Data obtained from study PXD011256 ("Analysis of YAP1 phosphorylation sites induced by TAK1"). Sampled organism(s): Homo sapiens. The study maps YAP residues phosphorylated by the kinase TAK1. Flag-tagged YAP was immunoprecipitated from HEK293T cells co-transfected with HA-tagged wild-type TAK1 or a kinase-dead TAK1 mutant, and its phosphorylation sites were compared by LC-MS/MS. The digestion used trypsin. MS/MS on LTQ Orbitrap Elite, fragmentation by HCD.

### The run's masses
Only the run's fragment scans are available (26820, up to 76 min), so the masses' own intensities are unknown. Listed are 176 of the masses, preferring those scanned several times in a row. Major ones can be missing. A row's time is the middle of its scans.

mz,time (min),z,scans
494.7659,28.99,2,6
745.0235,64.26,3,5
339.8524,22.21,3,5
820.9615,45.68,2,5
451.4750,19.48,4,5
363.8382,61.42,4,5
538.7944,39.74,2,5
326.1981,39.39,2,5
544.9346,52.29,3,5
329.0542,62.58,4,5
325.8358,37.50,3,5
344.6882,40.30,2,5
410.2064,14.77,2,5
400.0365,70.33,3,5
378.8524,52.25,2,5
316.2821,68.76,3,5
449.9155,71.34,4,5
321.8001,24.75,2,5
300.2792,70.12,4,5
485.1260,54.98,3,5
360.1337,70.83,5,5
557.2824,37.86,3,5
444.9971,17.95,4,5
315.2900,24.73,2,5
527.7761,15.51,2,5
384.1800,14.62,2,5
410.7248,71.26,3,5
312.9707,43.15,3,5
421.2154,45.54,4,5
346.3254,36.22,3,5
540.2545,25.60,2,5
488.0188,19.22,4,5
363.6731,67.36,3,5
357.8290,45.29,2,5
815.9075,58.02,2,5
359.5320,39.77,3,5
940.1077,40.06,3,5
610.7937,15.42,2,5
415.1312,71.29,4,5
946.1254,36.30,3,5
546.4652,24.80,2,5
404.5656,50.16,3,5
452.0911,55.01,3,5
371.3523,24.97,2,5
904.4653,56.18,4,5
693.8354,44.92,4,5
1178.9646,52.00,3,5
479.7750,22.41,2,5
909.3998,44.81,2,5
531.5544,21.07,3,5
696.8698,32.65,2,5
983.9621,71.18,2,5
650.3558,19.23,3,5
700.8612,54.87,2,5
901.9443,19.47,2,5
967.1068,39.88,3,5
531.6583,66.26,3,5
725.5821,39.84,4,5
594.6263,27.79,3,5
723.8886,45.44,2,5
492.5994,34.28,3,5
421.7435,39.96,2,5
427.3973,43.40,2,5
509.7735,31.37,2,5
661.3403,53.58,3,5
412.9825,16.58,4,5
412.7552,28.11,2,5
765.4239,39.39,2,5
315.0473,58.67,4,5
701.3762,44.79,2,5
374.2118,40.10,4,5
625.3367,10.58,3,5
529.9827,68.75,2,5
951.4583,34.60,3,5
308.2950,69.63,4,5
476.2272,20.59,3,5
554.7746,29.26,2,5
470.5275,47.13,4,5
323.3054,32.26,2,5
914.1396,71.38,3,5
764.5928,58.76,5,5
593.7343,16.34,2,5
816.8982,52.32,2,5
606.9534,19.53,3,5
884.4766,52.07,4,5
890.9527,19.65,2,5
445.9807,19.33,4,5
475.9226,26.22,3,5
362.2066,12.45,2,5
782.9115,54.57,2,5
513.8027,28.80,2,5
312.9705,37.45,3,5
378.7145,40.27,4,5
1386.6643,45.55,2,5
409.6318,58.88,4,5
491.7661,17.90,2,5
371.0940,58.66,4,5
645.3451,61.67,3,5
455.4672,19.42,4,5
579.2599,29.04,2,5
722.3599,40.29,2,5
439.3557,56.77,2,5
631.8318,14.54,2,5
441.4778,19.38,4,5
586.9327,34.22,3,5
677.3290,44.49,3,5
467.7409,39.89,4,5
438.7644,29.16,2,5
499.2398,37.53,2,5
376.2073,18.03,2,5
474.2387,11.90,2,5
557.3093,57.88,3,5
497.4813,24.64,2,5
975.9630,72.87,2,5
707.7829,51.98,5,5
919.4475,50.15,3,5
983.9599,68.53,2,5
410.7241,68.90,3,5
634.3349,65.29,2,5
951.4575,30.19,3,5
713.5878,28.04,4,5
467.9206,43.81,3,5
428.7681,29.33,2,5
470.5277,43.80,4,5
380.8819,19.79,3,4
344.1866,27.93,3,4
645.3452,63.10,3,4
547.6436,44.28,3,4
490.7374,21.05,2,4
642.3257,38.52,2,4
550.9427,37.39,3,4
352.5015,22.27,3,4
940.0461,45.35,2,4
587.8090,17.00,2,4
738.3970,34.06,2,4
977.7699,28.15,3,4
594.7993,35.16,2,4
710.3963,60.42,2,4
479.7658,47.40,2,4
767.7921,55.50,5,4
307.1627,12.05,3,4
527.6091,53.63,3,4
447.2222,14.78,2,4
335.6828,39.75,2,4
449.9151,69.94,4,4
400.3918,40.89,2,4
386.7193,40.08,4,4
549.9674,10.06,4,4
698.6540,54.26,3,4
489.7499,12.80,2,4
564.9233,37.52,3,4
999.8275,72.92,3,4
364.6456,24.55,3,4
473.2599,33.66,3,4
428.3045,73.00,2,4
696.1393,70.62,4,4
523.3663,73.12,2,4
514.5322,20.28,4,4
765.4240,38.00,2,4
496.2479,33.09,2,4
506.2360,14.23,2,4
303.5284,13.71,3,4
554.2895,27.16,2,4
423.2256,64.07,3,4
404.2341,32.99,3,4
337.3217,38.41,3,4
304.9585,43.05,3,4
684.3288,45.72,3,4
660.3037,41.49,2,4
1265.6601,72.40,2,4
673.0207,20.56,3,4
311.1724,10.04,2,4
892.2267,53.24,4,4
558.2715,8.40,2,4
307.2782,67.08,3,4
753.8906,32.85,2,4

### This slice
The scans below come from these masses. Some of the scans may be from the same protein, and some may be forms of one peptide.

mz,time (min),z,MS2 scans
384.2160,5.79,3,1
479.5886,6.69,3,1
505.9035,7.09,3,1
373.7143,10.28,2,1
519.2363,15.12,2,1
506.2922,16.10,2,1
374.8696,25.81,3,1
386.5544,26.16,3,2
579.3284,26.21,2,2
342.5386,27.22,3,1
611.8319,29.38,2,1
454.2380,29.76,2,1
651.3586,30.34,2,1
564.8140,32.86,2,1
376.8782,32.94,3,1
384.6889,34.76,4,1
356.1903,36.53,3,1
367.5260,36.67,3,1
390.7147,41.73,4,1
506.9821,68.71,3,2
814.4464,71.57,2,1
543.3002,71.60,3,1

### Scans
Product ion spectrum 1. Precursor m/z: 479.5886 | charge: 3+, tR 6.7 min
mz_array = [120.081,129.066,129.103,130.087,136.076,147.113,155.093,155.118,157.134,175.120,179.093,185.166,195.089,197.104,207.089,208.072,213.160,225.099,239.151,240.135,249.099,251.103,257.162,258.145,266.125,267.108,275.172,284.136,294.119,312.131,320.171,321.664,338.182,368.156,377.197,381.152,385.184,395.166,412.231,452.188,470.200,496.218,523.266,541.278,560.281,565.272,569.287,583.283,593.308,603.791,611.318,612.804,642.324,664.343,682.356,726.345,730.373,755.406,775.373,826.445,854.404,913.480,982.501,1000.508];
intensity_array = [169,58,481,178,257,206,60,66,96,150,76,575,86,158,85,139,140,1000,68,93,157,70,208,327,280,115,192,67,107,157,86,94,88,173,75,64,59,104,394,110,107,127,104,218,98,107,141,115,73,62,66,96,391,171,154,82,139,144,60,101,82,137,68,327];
Peptide matches:
#1 VLSHSSALTEHQK (very strong)
Fragment assignments:
147.113: y1
275.172: y2
412.231: y3
541.278: y4
642.324: y5
321.664: y5²⁺
755.406: y6
826.445: y7
913.480: y8
1000.508: y9
569.287: y10²⁺
612.804: y11²⁺
213.160: b2
611.318: b6
682.356: b7
129.103: y1-H2O
130.087: y1-NH3
257.162: y2-H2O
258.145: y2-NH3
523.266: y4-H2O
982.501: y9-H2O
560.281: y10-H2O²⁺
593.308: b6-H2O
664.343: b7-H2O
185.166: a2
197.104: int SH-CO
207.089: int SH-H2O
225.099: int SH
249.099: int EH-H2O
266.125: int HQ
267.108: int EH
294.119: int SHS-H2O
312.131: int SHS
320.171: int LSH-H2O
338.182: int LSH
368.156: int TEH
395.166: int EHQ
496.218: int TEHQ

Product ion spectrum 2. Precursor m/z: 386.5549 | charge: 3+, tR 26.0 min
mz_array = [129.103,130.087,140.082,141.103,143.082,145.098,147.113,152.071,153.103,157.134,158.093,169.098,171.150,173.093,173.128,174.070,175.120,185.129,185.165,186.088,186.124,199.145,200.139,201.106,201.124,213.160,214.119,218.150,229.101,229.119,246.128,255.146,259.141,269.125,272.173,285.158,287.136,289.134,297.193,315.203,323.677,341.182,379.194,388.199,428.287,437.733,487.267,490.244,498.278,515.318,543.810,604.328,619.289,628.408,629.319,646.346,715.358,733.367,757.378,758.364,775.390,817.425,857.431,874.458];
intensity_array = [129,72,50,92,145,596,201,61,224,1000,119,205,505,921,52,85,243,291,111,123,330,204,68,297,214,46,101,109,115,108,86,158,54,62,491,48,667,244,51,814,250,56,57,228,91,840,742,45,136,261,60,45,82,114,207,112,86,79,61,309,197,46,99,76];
Peptide matches:
#1 ALVVEMSRPR (very strong)
Fragment assignments:
175.120: y1
272.173: y2
646.346: y5
323.677: y5²⁺
775.390: y6
388.199: y6²⁺
874.458: y7
437.733: y7²⁺
487.267: y8²⁺
543.810: y9²⁺
185.129: b2
158.093: y1-NH3
255.146: y2-NH3
498.278: y4-NH3
629.319: y5-NH3
757.378: y6-H2O
758.364: y6-NH3
379.194: y6-H2O²⁺
857.431: y7-NH3
157.134: a2
171.150: int VV-CO
185.165: int LV-CO
199.145: int VV
201.124: int VE-CO
213.160: int LV
229.119: int VE

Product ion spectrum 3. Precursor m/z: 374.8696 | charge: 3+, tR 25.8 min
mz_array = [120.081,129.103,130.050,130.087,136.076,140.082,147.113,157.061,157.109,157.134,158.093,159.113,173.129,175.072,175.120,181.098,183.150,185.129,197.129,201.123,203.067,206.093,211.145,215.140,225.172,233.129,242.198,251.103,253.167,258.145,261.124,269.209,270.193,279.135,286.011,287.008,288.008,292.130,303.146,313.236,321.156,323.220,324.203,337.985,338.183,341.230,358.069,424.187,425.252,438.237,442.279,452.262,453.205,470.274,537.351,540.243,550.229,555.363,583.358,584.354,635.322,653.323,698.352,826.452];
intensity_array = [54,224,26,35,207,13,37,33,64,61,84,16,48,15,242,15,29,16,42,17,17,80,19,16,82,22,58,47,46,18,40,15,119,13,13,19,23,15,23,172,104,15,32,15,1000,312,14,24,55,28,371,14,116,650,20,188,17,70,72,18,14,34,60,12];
Peptide matches:
#1 RLAELSDYR (very strong)
Fragment assignments:
175.120: y1
338.183: y2
540.243: y4
653.323: y5
270.193: b2
341.230: b3
470.274: b4
583.358: b5
157.109: y1-H2O
158.093: y1-NH3
321.156: y2-NH3
635.322: y5-H2O
253.167: b2-NH3
323.220: b3-H2O
324.203: b3-NH3
452.262: b4-H2O
242.198: a2
313.236: a3
442.279: a4
555.363: a5
157.134: int LA-CO
173.129: int LS-CO
175.072: int SD-CO
185.129: int LA
201.123: int LS
203.067: int SD
136.076: imm(Y)

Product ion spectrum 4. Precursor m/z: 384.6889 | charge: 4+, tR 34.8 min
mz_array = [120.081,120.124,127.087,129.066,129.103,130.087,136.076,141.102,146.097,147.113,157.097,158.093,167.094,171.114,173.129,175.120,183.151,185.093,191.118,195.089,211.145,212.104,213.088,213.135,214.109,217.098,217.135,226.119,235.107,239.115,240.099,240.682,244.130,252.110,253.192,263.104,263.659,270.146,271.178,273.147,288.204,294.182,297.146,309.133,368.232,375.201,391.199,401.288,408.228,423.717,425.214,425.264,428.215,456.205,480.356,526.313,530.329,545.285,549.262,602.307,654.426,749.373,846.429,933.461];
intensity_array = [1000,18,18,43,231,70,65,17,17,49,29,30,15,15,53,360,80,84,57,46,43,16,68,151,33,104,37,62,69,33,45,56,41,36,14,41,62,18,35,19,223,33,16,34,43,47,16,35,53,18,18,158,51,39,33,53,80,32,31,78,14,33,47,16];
Peptide matches:
#1 FDPDKSPFGHNFK (very strong)
Fragment assignments:
147.113: y1
294.182: y2
408.228: y3
545.285: y4
273.147: y4²⁺
602.307: y5
749.373: y6
846.429: y7
423.717: y7²⁺
933.461: y8
425.214: y11³⁺
263.104: b2
129.103: y1-H2O
130.087: y1-NH3
391.199: y3-NH3
235.107: a2
309.133: int GHN
428.215: int PDKS
120.081: imm(F)

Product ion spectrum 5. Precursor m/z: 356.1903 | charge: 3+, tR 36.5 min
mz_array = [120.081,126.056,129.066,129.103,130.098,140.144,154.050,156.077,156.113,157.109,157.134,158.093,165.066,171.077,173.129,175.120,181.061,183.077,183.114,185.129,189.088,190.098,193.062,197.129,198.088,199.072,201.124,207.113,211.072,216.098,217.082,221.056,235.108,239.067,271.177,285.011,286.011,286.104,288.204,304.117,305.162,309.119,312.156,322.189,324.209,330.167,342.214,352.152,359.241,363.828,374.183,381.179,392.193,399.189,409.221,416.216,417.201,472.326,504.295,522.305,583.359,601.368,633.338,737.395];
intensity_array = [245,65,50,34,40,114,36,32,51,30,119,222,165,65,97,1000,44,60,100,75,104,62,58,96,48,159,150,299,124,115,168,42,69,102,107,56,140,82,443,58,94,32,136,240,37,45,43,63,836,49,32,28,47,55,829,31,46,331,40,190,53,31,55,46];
Peptide matches:
#1 LSESQLSFR (very strong)
Fragment assignments:
175.120: y1
322.189: y2
409.221: y3
522.305: y4
737.395: y6
201.124: b2
330.167: b3
417.201: b4
157.109: y1-H2O
158.093: y1-NH3
305.162: y2-NH3
392.193: y3-NH3
504.295: y4-H2O
633.338: y5-NH3
183.114: b2-H2O
312.156: b3-H2O
399.189: b4-H2O
173.129: a2
189.088: int SE-CO
198.088: int SQ-H2O
199.072: int SE-H2O
207.113: int SF-CO
216.098: int SQ
217.082: int SE
235.108: int SF
286.104: int SES-H2O
304.117: int SES
416.216: int SQLS
120.081: imm(F)

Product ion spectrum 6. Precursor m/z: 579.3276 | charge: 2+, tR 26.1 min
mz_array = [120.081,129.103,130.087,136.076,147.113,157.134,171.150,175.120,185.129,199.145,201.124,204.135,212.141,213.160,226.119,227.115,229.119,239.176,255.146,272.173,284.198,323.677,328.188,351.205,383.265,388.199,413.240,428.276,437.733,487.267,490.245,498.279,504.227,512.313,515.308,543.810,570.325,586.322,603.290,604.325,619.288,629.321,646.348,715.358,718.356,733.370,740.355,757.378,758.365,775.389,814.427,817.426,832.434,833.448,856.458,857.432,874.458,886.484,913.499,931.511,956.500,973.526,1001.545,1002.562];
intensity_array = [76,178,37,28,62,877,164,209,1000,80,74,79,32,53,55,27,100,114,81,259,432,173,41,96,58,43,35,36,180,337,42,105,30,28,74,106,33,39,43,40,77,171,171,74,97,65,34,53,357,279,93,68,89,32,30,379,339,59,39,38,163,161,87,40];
The same neutral mass as scan 2, at another charge and at about the same time. Recurring here: that scan's y5, y5²⁺, y6, y6²⁺, y7, y7²⁺, y8²⁺ and y9²⁺.
Peptide matches:
#1 ALVVEMSRPR (very strong)
Fragment assignments:
175.120: y1
272.173: y2
428.276: y3
515.308: y4
646.348: y5
323.677: y5²⁺
775.389: y6
388.199: y6²⁺
874.458: y7
437.733: y7²⁺
973.526: y8
487.267: y8²⁺
543.810: y9²⁺
185.129: b2
284.198: b3
383.265: b4
512.313: b5
886.484: b8
255.146: y2-NH3
498.279: y4-NH3
629.321: y5-NH3
757.378: y6-H2O
758.365: y6-NH3
857.432: y7-NH3
956.500: y8-NH3
157.134: a2
570.325: precursor-H2O²⁺
171.150: int VV-CO
199.145: int VV
201.124: int VE-CO
213.160: int LV
229.119: int VE
328.188: int VVE
504.227: int EMSR

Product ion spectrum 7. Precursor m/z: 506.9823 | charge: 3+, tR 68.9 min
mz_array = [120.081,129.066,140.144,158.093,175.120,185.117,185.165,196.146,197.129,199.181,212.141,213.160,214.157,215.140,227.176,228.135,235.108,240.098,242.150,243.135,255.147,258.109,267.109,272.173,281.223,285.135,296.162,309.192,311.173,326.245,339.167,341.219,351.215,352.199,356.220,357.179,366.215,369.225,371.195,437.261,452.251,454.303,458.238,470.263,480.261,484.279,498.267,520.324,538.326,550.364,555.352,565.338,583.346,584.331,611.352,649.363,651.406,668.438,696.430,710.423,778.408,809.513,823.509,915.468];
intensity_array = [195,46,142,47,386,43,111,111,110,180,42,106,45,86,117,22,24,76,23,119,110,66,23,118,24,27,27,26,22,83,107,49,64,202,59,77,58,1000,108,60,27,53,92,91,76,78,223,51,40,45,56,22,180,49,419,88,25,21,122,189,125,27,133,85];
Peptide matches:
#1 LLEQVLLVLEPPR (very strong)
Fragment assignments:
175.120: y1
272.173: y2
369.225: y3
185.117: y3²⁺
498.267: y4
611.352: y5
710.423: y6
823.509: y7
227.176: b2
356.220: b3
484.279: b4
583.346: b5
696.430: b6
809.513: b7
158.093: y1-NH3
255.147: y2-NH3
351.215: y3-H2O
352.199: y3-NH3
480.261: y4-H2O
565.338: b5-H2O
199.181: a2
555.352: a5
668.438: a6
185.165: int VL-CO
213.160: int VL
215.140: int LE-CO
228.135: int QV
240.098: int EQ-H2O
243.135: int LE
258.109: int EQ
326.245: int VLL
339.167: int EQV-H2O
341.219: int QVL
357.179: int EQV
371.195: int LEQ
454.303: int QVLL
470.263: int LEQV

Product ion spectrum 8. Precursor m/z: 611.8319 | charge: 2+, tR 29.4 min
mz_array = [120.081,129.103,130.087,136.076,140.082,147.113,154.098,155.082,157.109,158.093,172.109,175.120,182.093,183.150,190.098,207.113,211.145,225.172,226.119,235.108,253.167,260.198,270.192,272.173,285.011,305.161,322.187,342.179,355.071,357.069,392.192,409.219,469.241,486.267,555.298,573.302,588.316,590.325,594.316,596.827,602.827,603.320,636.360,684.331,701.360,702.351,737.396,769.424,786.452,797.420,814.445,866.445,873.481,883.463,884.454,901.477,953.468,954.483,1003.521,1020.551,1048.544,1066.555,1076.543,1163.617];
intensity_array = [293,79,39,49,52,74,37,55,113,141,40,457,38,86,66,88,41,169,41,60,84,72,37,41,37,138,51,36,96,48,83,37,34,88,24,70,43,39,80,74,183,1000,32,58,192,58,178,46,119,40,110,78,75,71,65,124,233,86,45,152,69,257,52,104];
Relative to scan 5, the neutral mass is about 156.10 Da heavier. Recurring here: scan 5's y1, y2, y3 and y6. Shifted by that mass: that scan's b3 to 486.267 (b4 here), b4 to 573.302 (b5 here).
Peptide matches:
#1 RLSESQLSFR (very strong)
Fragment assignments:
175.120: y1
322.187: y2
409.219: y3
737.396: y6
866.445: y7
953.468: y8
1066.555: y9
270.192: b2
486.267: b4
573.302: b5
701.360: b6
814.445: b7
901.477: b8
1048.544: b9
157.109: y1-H2O
158.093: y1-NH3
305.161: y2-NH3
392.192: y3-NH3
253.167: b2-NH3
469.241: b4-NH3
555.298: b5-H2O
684.331: b6-NH3
342.179: b6-H2O²⁺
797.420: b7-NH3
883.463: b8-H2O
884.454: b8-NH3
786.452: a7
873.481: a8
1020.551: a9
602.827: precursor-H2O²⁺
603.320: precursor-NH3²⁺
207.113: int SF-CO
235.108: int SF
120.081: imm(F)

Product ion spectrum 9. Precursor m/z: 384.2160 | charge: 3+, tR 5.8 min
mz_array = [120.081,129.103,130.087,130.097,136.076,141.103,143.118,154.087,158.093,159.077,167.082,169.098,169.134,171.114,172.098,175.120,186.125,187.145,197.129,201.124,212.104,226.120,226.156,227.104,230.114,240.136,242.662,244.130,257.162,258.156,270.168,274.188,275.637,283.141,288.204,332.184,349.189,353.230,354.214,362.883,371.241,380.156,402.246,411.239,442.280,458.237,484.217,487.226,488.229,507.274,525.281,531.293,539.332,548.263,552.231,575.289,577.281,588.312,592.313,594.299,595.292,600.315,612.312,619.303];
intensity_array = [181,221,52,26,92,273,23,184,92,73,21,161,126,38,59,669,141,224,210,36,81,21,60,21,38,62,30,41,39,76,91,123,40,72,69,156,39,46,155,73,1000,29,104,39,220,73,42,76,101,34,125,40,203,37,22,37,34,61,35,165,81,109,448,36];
Peptide matches:
#1 KPNAGGSPAPVR (very strong)
Fragment assignments:
175.120: y1
274.188: y2
371.241: y3
186.125: y3²⁺
442.280: y4
539.332: y5
270.168: y5²⁺
226.156: b2
411.239: b4
525.281: b6
612.312: b7
158.093: y1-NH3
257.162: y2-NH3
353.230: y3-H2O
354.214: y3-NH3
226.120: b5-NH3²⁺
507.274: b6-H2O
594.299: b7-H2O
595.292: b7-NH3
141.103: int PA-CO
169.098: int PA
169.134: int PV-CO
197.129: int PV
212.104: int PN
283.141: int PNA
484.217: int PNAGGS

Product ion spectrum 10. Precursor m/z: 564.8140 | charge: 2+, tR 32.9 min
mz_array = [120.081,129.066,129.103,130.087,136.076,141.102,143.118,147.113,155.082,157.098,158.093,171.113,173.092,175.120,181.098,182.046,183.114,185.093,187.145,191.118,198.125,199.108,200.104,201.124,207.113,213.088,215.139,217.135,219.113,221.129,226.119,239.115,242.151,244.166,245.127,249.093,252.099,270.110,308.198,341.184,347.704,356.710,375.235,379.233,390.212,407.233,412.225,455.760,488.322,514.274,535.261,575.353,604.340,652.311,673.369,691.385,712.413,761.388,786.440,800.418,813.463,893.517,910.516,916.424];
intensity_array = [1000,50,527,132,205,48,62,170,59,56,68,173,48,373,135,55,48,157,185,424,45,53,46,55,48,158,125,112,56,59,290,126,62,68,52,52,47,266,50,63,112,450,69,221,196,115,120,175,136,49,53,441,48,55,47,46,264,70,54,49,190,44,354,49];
Peptide matches:
#1 AFPTHSLLSR (very strong)
Fragment assignments:
175.120: y1
375.235: y3
488.322: y4
575.353: y5
712.413: y6
356.710: y6²⁺
813.463: y7
407.233: y7²⁺
910.516: y8
455.760: y8²⁺
219.113: b2
158.093: y1-NH3
245.127: y2-NH3
347.704: y6-H2O²⁺
191.118: a2
171.113: int PT-CO
181.098: int PT-H2O
183.114: int SL-H2O
199.108: int PT
201.124: int SL
239.115: int TH
120.081: imm(F)

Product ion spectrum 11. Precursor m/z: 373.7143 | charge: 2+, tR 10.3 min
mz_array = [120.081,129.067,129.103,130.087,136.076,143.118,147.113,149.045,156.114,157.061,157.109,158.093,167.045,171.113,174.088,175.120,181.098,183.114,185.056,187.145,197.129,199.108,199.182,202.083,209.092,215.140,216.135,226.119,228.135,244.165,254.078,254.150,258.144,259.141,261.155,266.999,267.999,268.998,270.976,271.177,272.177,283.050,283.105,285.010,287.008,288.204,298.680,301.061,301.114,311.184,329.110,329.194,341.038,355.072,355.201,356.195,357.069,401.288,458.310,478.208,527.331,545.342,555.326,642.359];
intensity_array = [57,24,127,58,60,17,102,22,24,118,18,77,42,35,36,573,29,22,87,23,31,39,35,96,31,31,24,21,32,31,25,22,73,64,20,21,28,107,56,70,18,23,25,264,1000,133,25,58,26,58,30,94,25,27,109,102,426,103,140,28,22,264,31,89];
Peptide matches:
#1 SNSGLIR (strong)
Fragment assignments:
175.120: y1
288.204: y2
401.288: y3
458.310: y4
545.342: y5
202.083: b2
157.109: y1-H2O
158.093: y1-NH3
271.177: y2-NH3
527.331: y5-H2O
642.359: y6-NH3
185.056: b2-NH3
329.110: b4-NH3
174.088: a2
258.144: int SGL

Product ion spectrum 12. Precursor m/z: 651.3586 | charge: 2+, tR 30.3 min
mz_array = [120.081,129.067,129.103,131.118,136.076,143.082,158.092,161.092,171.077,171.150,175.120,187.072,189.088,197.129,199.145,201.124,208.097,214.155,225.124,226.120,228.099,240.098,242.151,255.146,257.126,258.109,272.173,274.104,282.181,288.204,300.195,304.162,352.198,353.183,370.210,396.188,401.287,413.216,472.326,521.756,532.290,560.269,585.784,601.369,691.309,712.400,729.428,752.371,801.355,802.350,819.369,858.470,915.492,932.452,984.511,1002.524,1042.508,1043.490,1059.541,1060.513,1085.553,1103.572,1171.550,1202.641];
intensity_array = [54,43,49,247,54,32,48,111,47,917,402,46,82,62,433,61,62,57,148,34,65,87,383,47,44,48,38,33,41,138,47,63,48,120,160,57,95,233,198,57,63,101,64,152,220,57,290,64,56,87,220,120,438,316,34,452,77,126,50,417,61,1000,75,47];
Peptide matches:
#1 VVTSGEQEAILR (very strong)
Fragment assignments:
175.120: y1
288.204: y2
401.287: y3
472.326: y4
601.369: y5
729.428: y6
858.470: y7
915.492: y8
1002.524: y9
1103.572: y10
1202.641: y11
199.145: b2
300.195: b3
158.092: y1-NH3
712.400: y6-NH3
984.511: y9-H2O
1085.553: y10-H2O
282.181: b3-H2O
171.150: a2
161.092: int TS-CO
171.077: int TS-H2O
187.072: int GE
189.088: int TS
201.124: int VT
240.098: int EQ-H2O
258.109: int EQ
274.104: int SGE

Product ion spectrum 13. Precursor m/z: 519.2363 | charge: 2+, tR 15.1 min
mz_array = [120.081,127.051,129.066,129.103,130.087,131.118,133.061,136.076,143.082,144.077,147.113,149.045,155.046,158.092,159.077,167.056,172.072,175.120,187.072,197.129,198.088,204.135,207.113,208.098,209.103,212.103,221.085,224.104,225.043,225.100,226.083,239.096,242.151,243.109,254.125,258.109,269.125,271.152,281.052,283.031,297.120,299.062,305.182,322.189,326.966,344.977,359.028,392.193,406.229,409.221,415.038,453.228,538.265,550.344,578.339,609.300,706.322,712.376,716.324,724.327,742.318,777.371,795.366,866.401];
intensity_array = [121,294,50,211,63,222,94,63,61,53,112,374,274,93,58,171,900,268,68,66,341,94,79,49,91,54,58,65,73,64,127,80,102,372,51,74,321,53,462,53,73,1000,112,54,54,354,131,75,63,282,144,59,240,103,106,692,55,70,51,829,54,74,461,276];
Peptide matches:
#1 GNAADAESFR (very strong)
Fragment assignments:
175.120: y1
322.189: y2
409.221: y3
538.265: y4
609.300: y5
724.327: y6
795.366: y7
866.401: y8
172.072: b2
243.109: b3
158.092: y1-NH3
392.193: y3-NH3
706.322: y6-H2O
155.046: b2-NH3
225.100: b3-H2O
226.083: b3-NH3
297.120: b4-NH3
144.077: a2
143.082: int AA
159.077: int AD-CO
187.072: int AD
258.109: int AAD
120.081: imm(F)

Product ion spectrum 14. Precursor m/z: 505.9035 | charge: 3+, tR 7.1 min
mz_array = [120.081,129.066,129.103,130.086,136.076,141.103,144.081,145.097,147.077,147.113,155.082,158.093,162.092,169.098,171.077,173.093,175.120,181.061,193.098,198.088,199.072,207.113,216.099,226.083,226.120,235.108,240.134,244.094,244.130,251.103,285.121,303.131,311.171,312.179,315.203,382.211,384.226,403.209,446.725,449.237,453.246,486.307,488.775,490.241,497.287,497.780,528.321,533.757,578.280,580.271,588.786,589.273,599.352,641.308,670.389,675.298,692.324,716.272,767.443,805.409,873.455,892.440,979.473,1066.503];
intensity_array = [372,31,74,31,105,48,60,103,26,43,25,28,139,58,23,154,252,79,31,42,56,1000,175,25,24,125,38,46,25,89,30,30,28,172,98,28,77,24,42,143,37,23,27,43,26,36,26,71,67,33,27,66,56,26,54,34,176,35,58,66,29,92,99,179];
Peptide matches:
#1 SFSQSSSLNEHHR (very strong)
Fragment assignments:
175.120: y1
312.179: y2
449.237: y3
578.280: y4
692.324: y5
805.409: y6
403.209: y6²⁺
892.440: y7
446.725: y7²⁺
979.473: y8
490.241: y8²⁺
1066.503: y9
533.757: y9²⁺
641.308: y11²⁺
235.108: b2
158.093: y1-NH3
675.298: y5-NH3
588.786: y10-H2O²⁺
589.273: y10-NH3²⁺
207.113: a2
198.088: int SQ-H2O
216.099: int SQ
226.083: int NE-H2O
244.094: int NE
285.121: int SQS-H2O
303.131: int SQS
120.081: imm(F)

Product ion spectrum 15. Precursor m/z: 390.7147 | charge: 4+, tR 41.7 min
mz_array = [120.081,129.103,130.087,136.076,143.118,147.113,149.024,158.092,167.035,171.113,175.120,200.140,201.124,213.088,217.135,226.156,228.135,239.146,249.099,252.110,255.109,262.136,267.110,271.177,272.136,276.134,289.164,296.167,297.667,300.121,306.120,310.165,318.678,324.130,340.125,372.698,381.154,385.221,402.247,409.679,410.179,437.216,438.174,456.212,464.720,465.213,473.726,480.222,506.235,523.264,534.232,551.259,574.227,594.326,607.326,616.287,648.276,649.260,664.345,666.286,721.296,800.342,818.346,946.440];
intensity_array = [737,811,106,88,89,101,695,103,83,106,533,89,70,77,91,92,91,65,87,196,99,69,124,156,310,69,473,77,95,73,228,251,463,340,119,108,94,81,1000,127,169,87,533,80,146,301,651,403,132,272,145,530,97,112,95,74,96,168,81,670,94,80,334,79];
Peptide matches:
#1 KPFSFHSDLVLNR (very strong)
Fragment assignments:
175.120: y1
289.164: y2
402.247: y3
226.156: b2
607.326: b5
372.698: b6²⁺
946.440: b8
473.726: b8²⁺
158.092: y1-NH3
272.136: y2-NH3
385.221: y3-NH3
464.720: b8-H2O²⁺
465.213: b8-NH3²⁺
340.125: int HSD
616.287: int PFSFH
120.081: imm(F)

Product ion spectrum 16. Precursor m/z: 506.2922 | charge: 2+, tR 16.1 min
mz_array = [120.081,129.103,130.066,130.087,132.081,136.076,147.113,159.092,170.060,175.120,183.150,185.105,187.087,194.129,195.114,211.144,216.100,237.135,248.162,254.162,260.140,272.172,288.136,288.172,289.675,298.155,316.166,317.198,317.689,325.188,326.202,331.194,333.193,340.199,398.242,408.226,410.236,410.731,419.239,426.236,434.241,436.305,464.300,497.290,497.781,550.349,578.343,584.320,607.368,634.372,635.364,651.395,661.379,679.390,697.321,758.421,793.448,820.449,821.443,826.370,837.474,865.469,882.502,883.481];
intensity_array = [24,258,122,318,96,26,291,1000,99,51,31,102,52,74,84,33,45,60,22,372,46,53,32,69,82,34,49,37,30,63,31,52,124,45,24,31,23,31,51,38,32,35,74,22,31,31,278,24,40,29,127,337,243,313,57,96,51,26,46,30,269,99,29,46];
Peptide matches:
#1 PRPLNTWK (very strong)
Fragment assignments:
147.113: y1
333.193: y2
434.241: y3
758.421: y6
254.162: b2
464.300: b4
578.343: b5
289.675: b5²⁺
679.390: b6
340.199: b6²⁺
865.469: b7
129.103: y1-H2O
130.087: y1-NH3
316.166: y2-NH3
237.135: b2-NH3
331.194: b6-H2O²⁺
436.305: a4
550.349: a5
651.395: a6
837.474: a7
497.290: precursor-H2O²⁺
497.781: precursor-NH3²⁺
183.150: int PL-CO
211.144: int PL
216.100: int NT
260.140: int TW-CO
288.136: int TW
325.188: int PLN
426.236: int PLNT
159.092: imm(W)

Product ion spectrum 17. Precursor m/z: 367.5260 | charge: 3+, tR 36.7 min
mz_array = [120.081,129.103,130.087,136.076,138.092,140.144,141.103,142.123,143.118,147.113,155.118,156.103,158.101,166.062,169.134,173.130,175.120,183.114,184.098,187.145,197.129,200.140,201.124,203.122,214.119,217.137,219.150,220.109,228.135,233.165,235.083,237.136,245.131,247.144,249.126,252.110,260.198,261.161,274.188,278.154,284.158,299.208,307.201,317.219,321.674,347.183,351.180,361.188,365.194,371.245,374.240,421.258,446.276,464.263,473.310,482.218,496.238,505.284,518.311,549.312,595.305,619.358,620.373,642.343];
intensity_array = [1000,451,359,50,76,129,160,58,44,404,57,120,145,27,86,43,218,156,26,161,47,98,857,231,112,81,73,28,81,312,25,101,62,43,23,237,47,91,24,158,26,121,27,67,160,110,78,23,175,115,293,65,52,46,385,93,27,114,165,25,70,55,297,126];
Peptide matches:
#1 DLMVHNIMK (strong)
Fragment assignments:
147.113: y1
278.154: y2
505.284: y4
642.343: y5
321.674: y5²⁺
129.103: y1-H2O
130.087: y1-NH3
201.124: a2
351.180: int VHN
365.194: int HNI
464.263: int VHNI
482.218: int MVHN
496.238: int HNIM

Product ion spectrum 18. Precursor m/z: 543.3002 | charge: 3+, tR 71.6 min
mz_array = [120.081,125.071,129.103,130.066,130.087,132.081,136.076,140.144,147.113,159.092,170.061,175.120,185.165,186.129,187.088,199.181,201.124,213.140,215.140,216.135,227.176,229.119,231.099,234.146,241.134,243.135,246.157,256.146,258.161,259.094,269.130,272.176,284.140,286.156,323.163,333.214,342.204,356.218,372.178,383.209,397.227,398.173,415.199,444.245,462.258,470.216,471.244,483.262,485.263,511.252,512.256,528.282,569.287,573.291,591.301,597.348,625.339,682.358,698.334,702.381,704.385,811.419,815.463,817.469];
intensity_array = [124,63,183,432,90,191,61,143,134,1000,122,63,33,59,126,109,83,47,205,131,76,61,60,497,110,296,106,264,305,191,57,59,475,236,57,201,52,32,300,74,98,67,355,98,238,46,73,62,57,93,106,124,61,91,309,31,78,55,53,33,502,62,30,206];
Peptide matches:
#1 WVELPWLLEEVSK (very strong)
Fragment assignments:
147.113: y1
234.146: y2
333.214: y3
462.258: y4
591.301: y5
704.385: y6
817.469: y7
286.156: b2
415.199: b3
528.282: b4
625.339: b5
811.419: b6
129.103: y1-H2O
130.087: y1-NH3
216.135: y2-H2O
444.245: y4-H2O
573.291: y5-H2O
258.161: a2
199.181: int LL-CO
201.124: int VE-CO
215.140: int EL-CO
227.176: int LL
229.119: int VE
231.099: int EE-CO
243.135: int EL
256.146: int PW-CO
259.094: int EE
284.140: int PW
342.204: int VEL
356.218: int LLE
372.178: int LEE
397.227: int LPW
471.244: int LEEV
485.263: int LLEE
159.092: imm(W)

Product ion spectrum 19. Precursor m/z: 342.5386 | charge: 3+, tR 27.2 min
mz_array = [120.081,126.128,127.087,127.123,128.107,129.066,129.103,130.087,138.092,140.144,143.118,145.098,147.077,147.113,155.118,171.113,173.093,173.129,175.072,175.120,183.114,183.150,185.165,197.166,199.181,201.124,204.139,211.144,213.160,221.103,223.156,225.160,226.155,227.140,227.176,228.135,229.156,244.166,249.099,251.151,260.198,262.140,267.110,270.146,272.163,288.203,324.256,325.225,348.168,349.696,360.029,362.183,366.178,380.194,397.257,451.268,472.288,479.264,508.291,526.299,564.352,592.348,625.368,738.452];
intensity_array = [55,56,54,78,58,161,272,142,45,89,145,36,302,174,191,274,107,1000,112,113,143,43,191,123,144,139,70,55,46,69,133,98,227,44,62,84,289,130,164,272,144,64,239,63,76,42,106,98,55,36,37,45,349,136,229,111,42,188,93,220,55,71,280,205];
Peptide matches:
#1 SSILVEHLK (very strong)
Fragment assignments:
147.113: y1
260.198: y2
397.257: y3
526.299: y4
625.368: y5
738.452: y6
175.072: b2
129.103: y1-H2O
130.087: y1-NH3
508.291: y4-H2O
270.146: b3-H2O
147.077: a2
348.168: int VEH-H2O
362.183: int EHL-H2O
366.178: int VEH
380.194: int EHL
479.264: int LVEH

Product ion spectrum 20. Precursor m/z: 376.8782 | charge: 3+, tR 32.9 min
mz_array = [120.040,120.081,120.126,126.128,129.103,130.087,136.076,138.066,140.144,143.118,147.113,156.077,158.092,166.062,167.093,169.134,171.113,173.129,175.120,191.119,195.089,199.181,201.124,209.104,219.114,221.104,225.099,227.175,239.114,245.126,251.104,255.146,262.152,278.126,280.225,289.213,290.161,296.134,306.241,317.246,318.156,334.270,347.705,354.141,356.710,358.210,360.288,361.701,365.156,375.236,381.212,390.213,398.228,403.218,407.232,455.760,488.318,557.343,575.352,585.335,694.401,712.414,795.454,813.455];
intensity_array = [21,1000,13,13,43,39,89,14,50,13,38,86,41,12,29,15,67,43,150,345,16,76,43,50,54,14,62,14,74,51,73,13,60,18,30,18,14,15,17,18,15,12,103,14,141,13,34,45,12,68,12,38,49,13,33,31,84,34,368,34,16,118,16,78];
Same neutral mass as scan 10, at another charge and at about the same time. The peaks in common include that scan's y3, y4, y5, y6, y6²⁺, y7, y7²⁺ and y8²⁺.
Peptide matches:
#1 AFPTHSLLSR (very strong)
Fragment assignments:
175.120: y1
262.152: y2
375.236: y3
488.318: y4
575.352: y5
712.414: y6
356.710: y6²⁺
813.455: y7
407.232: y7²⁺
455.760: y8²⁺
219.114: b2
158.092: y1-NH3
245.126: y2-NH3
358.210: y3-NH3
557.343: y5-H2O
694.401: y6-H2O
347.705: y6-H2O²⁺
795.454: y7-H2O
398.228: y7-H2O²⁺
191.119: a2
173.129: int SL-CO
199.181: int LL-CO
201.124: int SL
221.104: int TH-H2O
225.099: int HS
227.175: int LL
239.114: int TH
120.081: imm(F)

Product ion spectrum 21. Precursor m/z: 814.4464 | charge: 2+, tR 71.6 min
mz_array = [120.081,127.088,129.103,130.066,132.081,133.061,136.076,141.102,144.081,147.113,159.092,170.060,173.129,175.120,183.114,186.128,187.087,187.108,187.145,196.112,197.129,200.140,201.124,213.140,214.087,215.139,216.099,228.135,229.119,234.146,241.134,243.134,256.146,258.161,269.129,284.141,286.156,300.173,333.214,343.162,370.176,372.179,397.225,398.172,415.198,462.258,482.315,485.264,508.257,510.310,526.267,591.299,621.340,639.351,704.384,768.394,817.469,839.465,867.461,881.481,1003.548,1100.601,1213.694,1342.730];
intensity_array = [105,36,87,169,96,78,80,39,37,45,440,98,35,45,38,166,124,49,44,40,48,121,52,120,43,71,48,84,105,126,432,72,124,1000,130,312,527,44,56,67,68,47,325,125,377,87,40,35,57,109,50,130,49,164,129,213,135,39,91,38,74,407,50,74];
The same neutral mass as scan 18, at another charge and at about the same time. Shared peaks include that scan's b3, y1, y2, y3, y4, y5, y6 and y7.
Peptide matches:
#1 WVELPWLLEEVSK (very strong)
Fragment assignments:
147.113: y1
234.146: y2
333.214: y3
462.258: y4
591.299: y5
704.384: y6
817.469: y7
1003.548: y8
1100.601: y9
1213.694: y10
1342.730: y11
286.156: b2
415.198: b3
129.103: y1-H2O
258.161: a2
187.108: int VS
201.124: int VE-CO
215.139: int EL-CO
229.119: int VE
243.134: int EL
256.146: int PW-CO
284.141: int PW
300.173: int WL
372.179: int LEE
397.225: int LPW
485.264: int LLEE
510.310: int LPWL
526.267: int ELPW
639.351: int PWLLE
768.394: int PWLLEE
159.092: imm(W)

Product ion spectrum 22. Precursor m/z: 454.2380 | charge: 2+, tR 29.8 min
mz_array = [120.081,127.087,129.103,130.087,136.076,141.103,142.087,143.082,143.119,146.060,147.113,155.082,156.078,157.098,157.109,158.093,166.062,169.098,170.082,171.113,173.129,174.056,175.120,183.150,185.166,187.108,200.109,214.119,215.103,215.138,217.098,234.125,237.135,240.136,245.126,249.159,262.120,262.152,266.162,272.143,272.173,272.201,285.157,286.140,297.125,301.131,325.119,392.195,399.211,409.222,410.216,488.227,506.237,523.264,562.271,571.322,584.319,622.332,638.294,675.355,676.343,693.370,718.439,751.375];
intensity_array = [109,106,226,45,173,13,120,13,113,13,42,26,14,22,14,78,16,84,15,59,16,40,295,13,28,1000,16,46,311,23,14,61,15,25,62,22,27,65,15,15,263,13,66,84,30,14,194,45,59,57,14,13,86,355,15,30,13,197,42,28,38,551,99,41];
Peptide matches:
#1 DVAVNFSR (very strong)
Fragment assignments:
175.120: y1
262.152: y2
409.222: y3
523.264: y4
622.332: y5
693.370: y6
215.103: b2
286.140: b3
157.109: y1-H2O
158.093: y1-NH3
245.126: y2-NH3
392.195: y3-NH3
506.237: y4-NH3
675.355: y6-H2O
676.343: y6-NH3
187.108: a2
143.119: int VA-CO
171.113: int VA
214.119: int VN
234.125: int NF-CO
262.120: int NF
285.157: int AVN
120.081: imm(F)

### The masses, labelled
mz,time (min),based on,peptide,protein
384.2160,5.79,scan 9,KPNAGGSPAPVR,MAP7D1
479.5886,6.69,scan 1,VLSHSSALTEHQK,ZNF483
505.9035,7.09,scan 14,SFSQSSSLNEHHR,ZNF483
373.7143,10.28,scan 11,SNSGLIR,ZNF483
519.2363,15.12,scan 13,GNAADAESFR,ZNF483
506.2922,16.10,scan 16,PRPLNTWK,RBM14
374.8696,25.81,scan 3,RLAELSDYR,RBM14
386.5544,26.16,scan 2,ALVVEMSRPR,RBM14
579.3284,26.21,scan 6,ALVVEMSRPR,RBM14
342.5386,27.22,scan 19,SSILVEHLK,ZNF483
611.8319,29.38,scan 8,RLSESQLSFR,RBM14
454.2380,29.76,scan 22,DVAVNFSR,ZNF483
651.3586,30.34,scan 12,VVTSGEQEAILR,ZNF483
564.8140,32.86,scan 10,AFPTHSLLSR,ZNF483
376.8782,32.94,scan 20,AFPTHSLLSR,ZNF483
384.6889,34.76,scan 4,FDPDKSPFGHNFK,ZNF483
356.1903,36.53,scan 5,LSESQLSFR,RBM14
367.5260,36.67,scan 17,DLMVHNIMK,NOP9
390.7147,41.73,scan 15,KPFSFHSDLVLNR,ZNF483
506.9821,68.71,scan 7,LLEQVLLVLEPPR,NOP9
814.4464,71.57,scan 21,WVELPWLLEEVSK,ZNF483
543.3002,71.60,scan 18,WVELPWLLEEVSK,ZNF483

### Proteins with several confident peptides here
- Scans 1, 4, 10, 11, 12, 13, 14, 15, 18, 19, 20, 21 and 22: 11 peptides of Zinc finger protein 483 (ZNF483, Q8TF39). These scans cover residues 31-52, 174-181, 224-236, 300-312, 337-349, 367-379, 643-652, 671-683, 703-711 and 730-736 of its 744 residues.
- Scans 2, 3, 5, 6, 8 and 16: 5 peptides of RNA-binding protein 14 (RBM14, Q96PK6). These scans cover residues 65-80 and 607-625 of its 669 residues.
- Scans 7 and 17: 2 peptides of Nucleolar protein 9 (NOP9, Q86U38). These scans cover residues 83-91 and 331-343 of its 636 residues.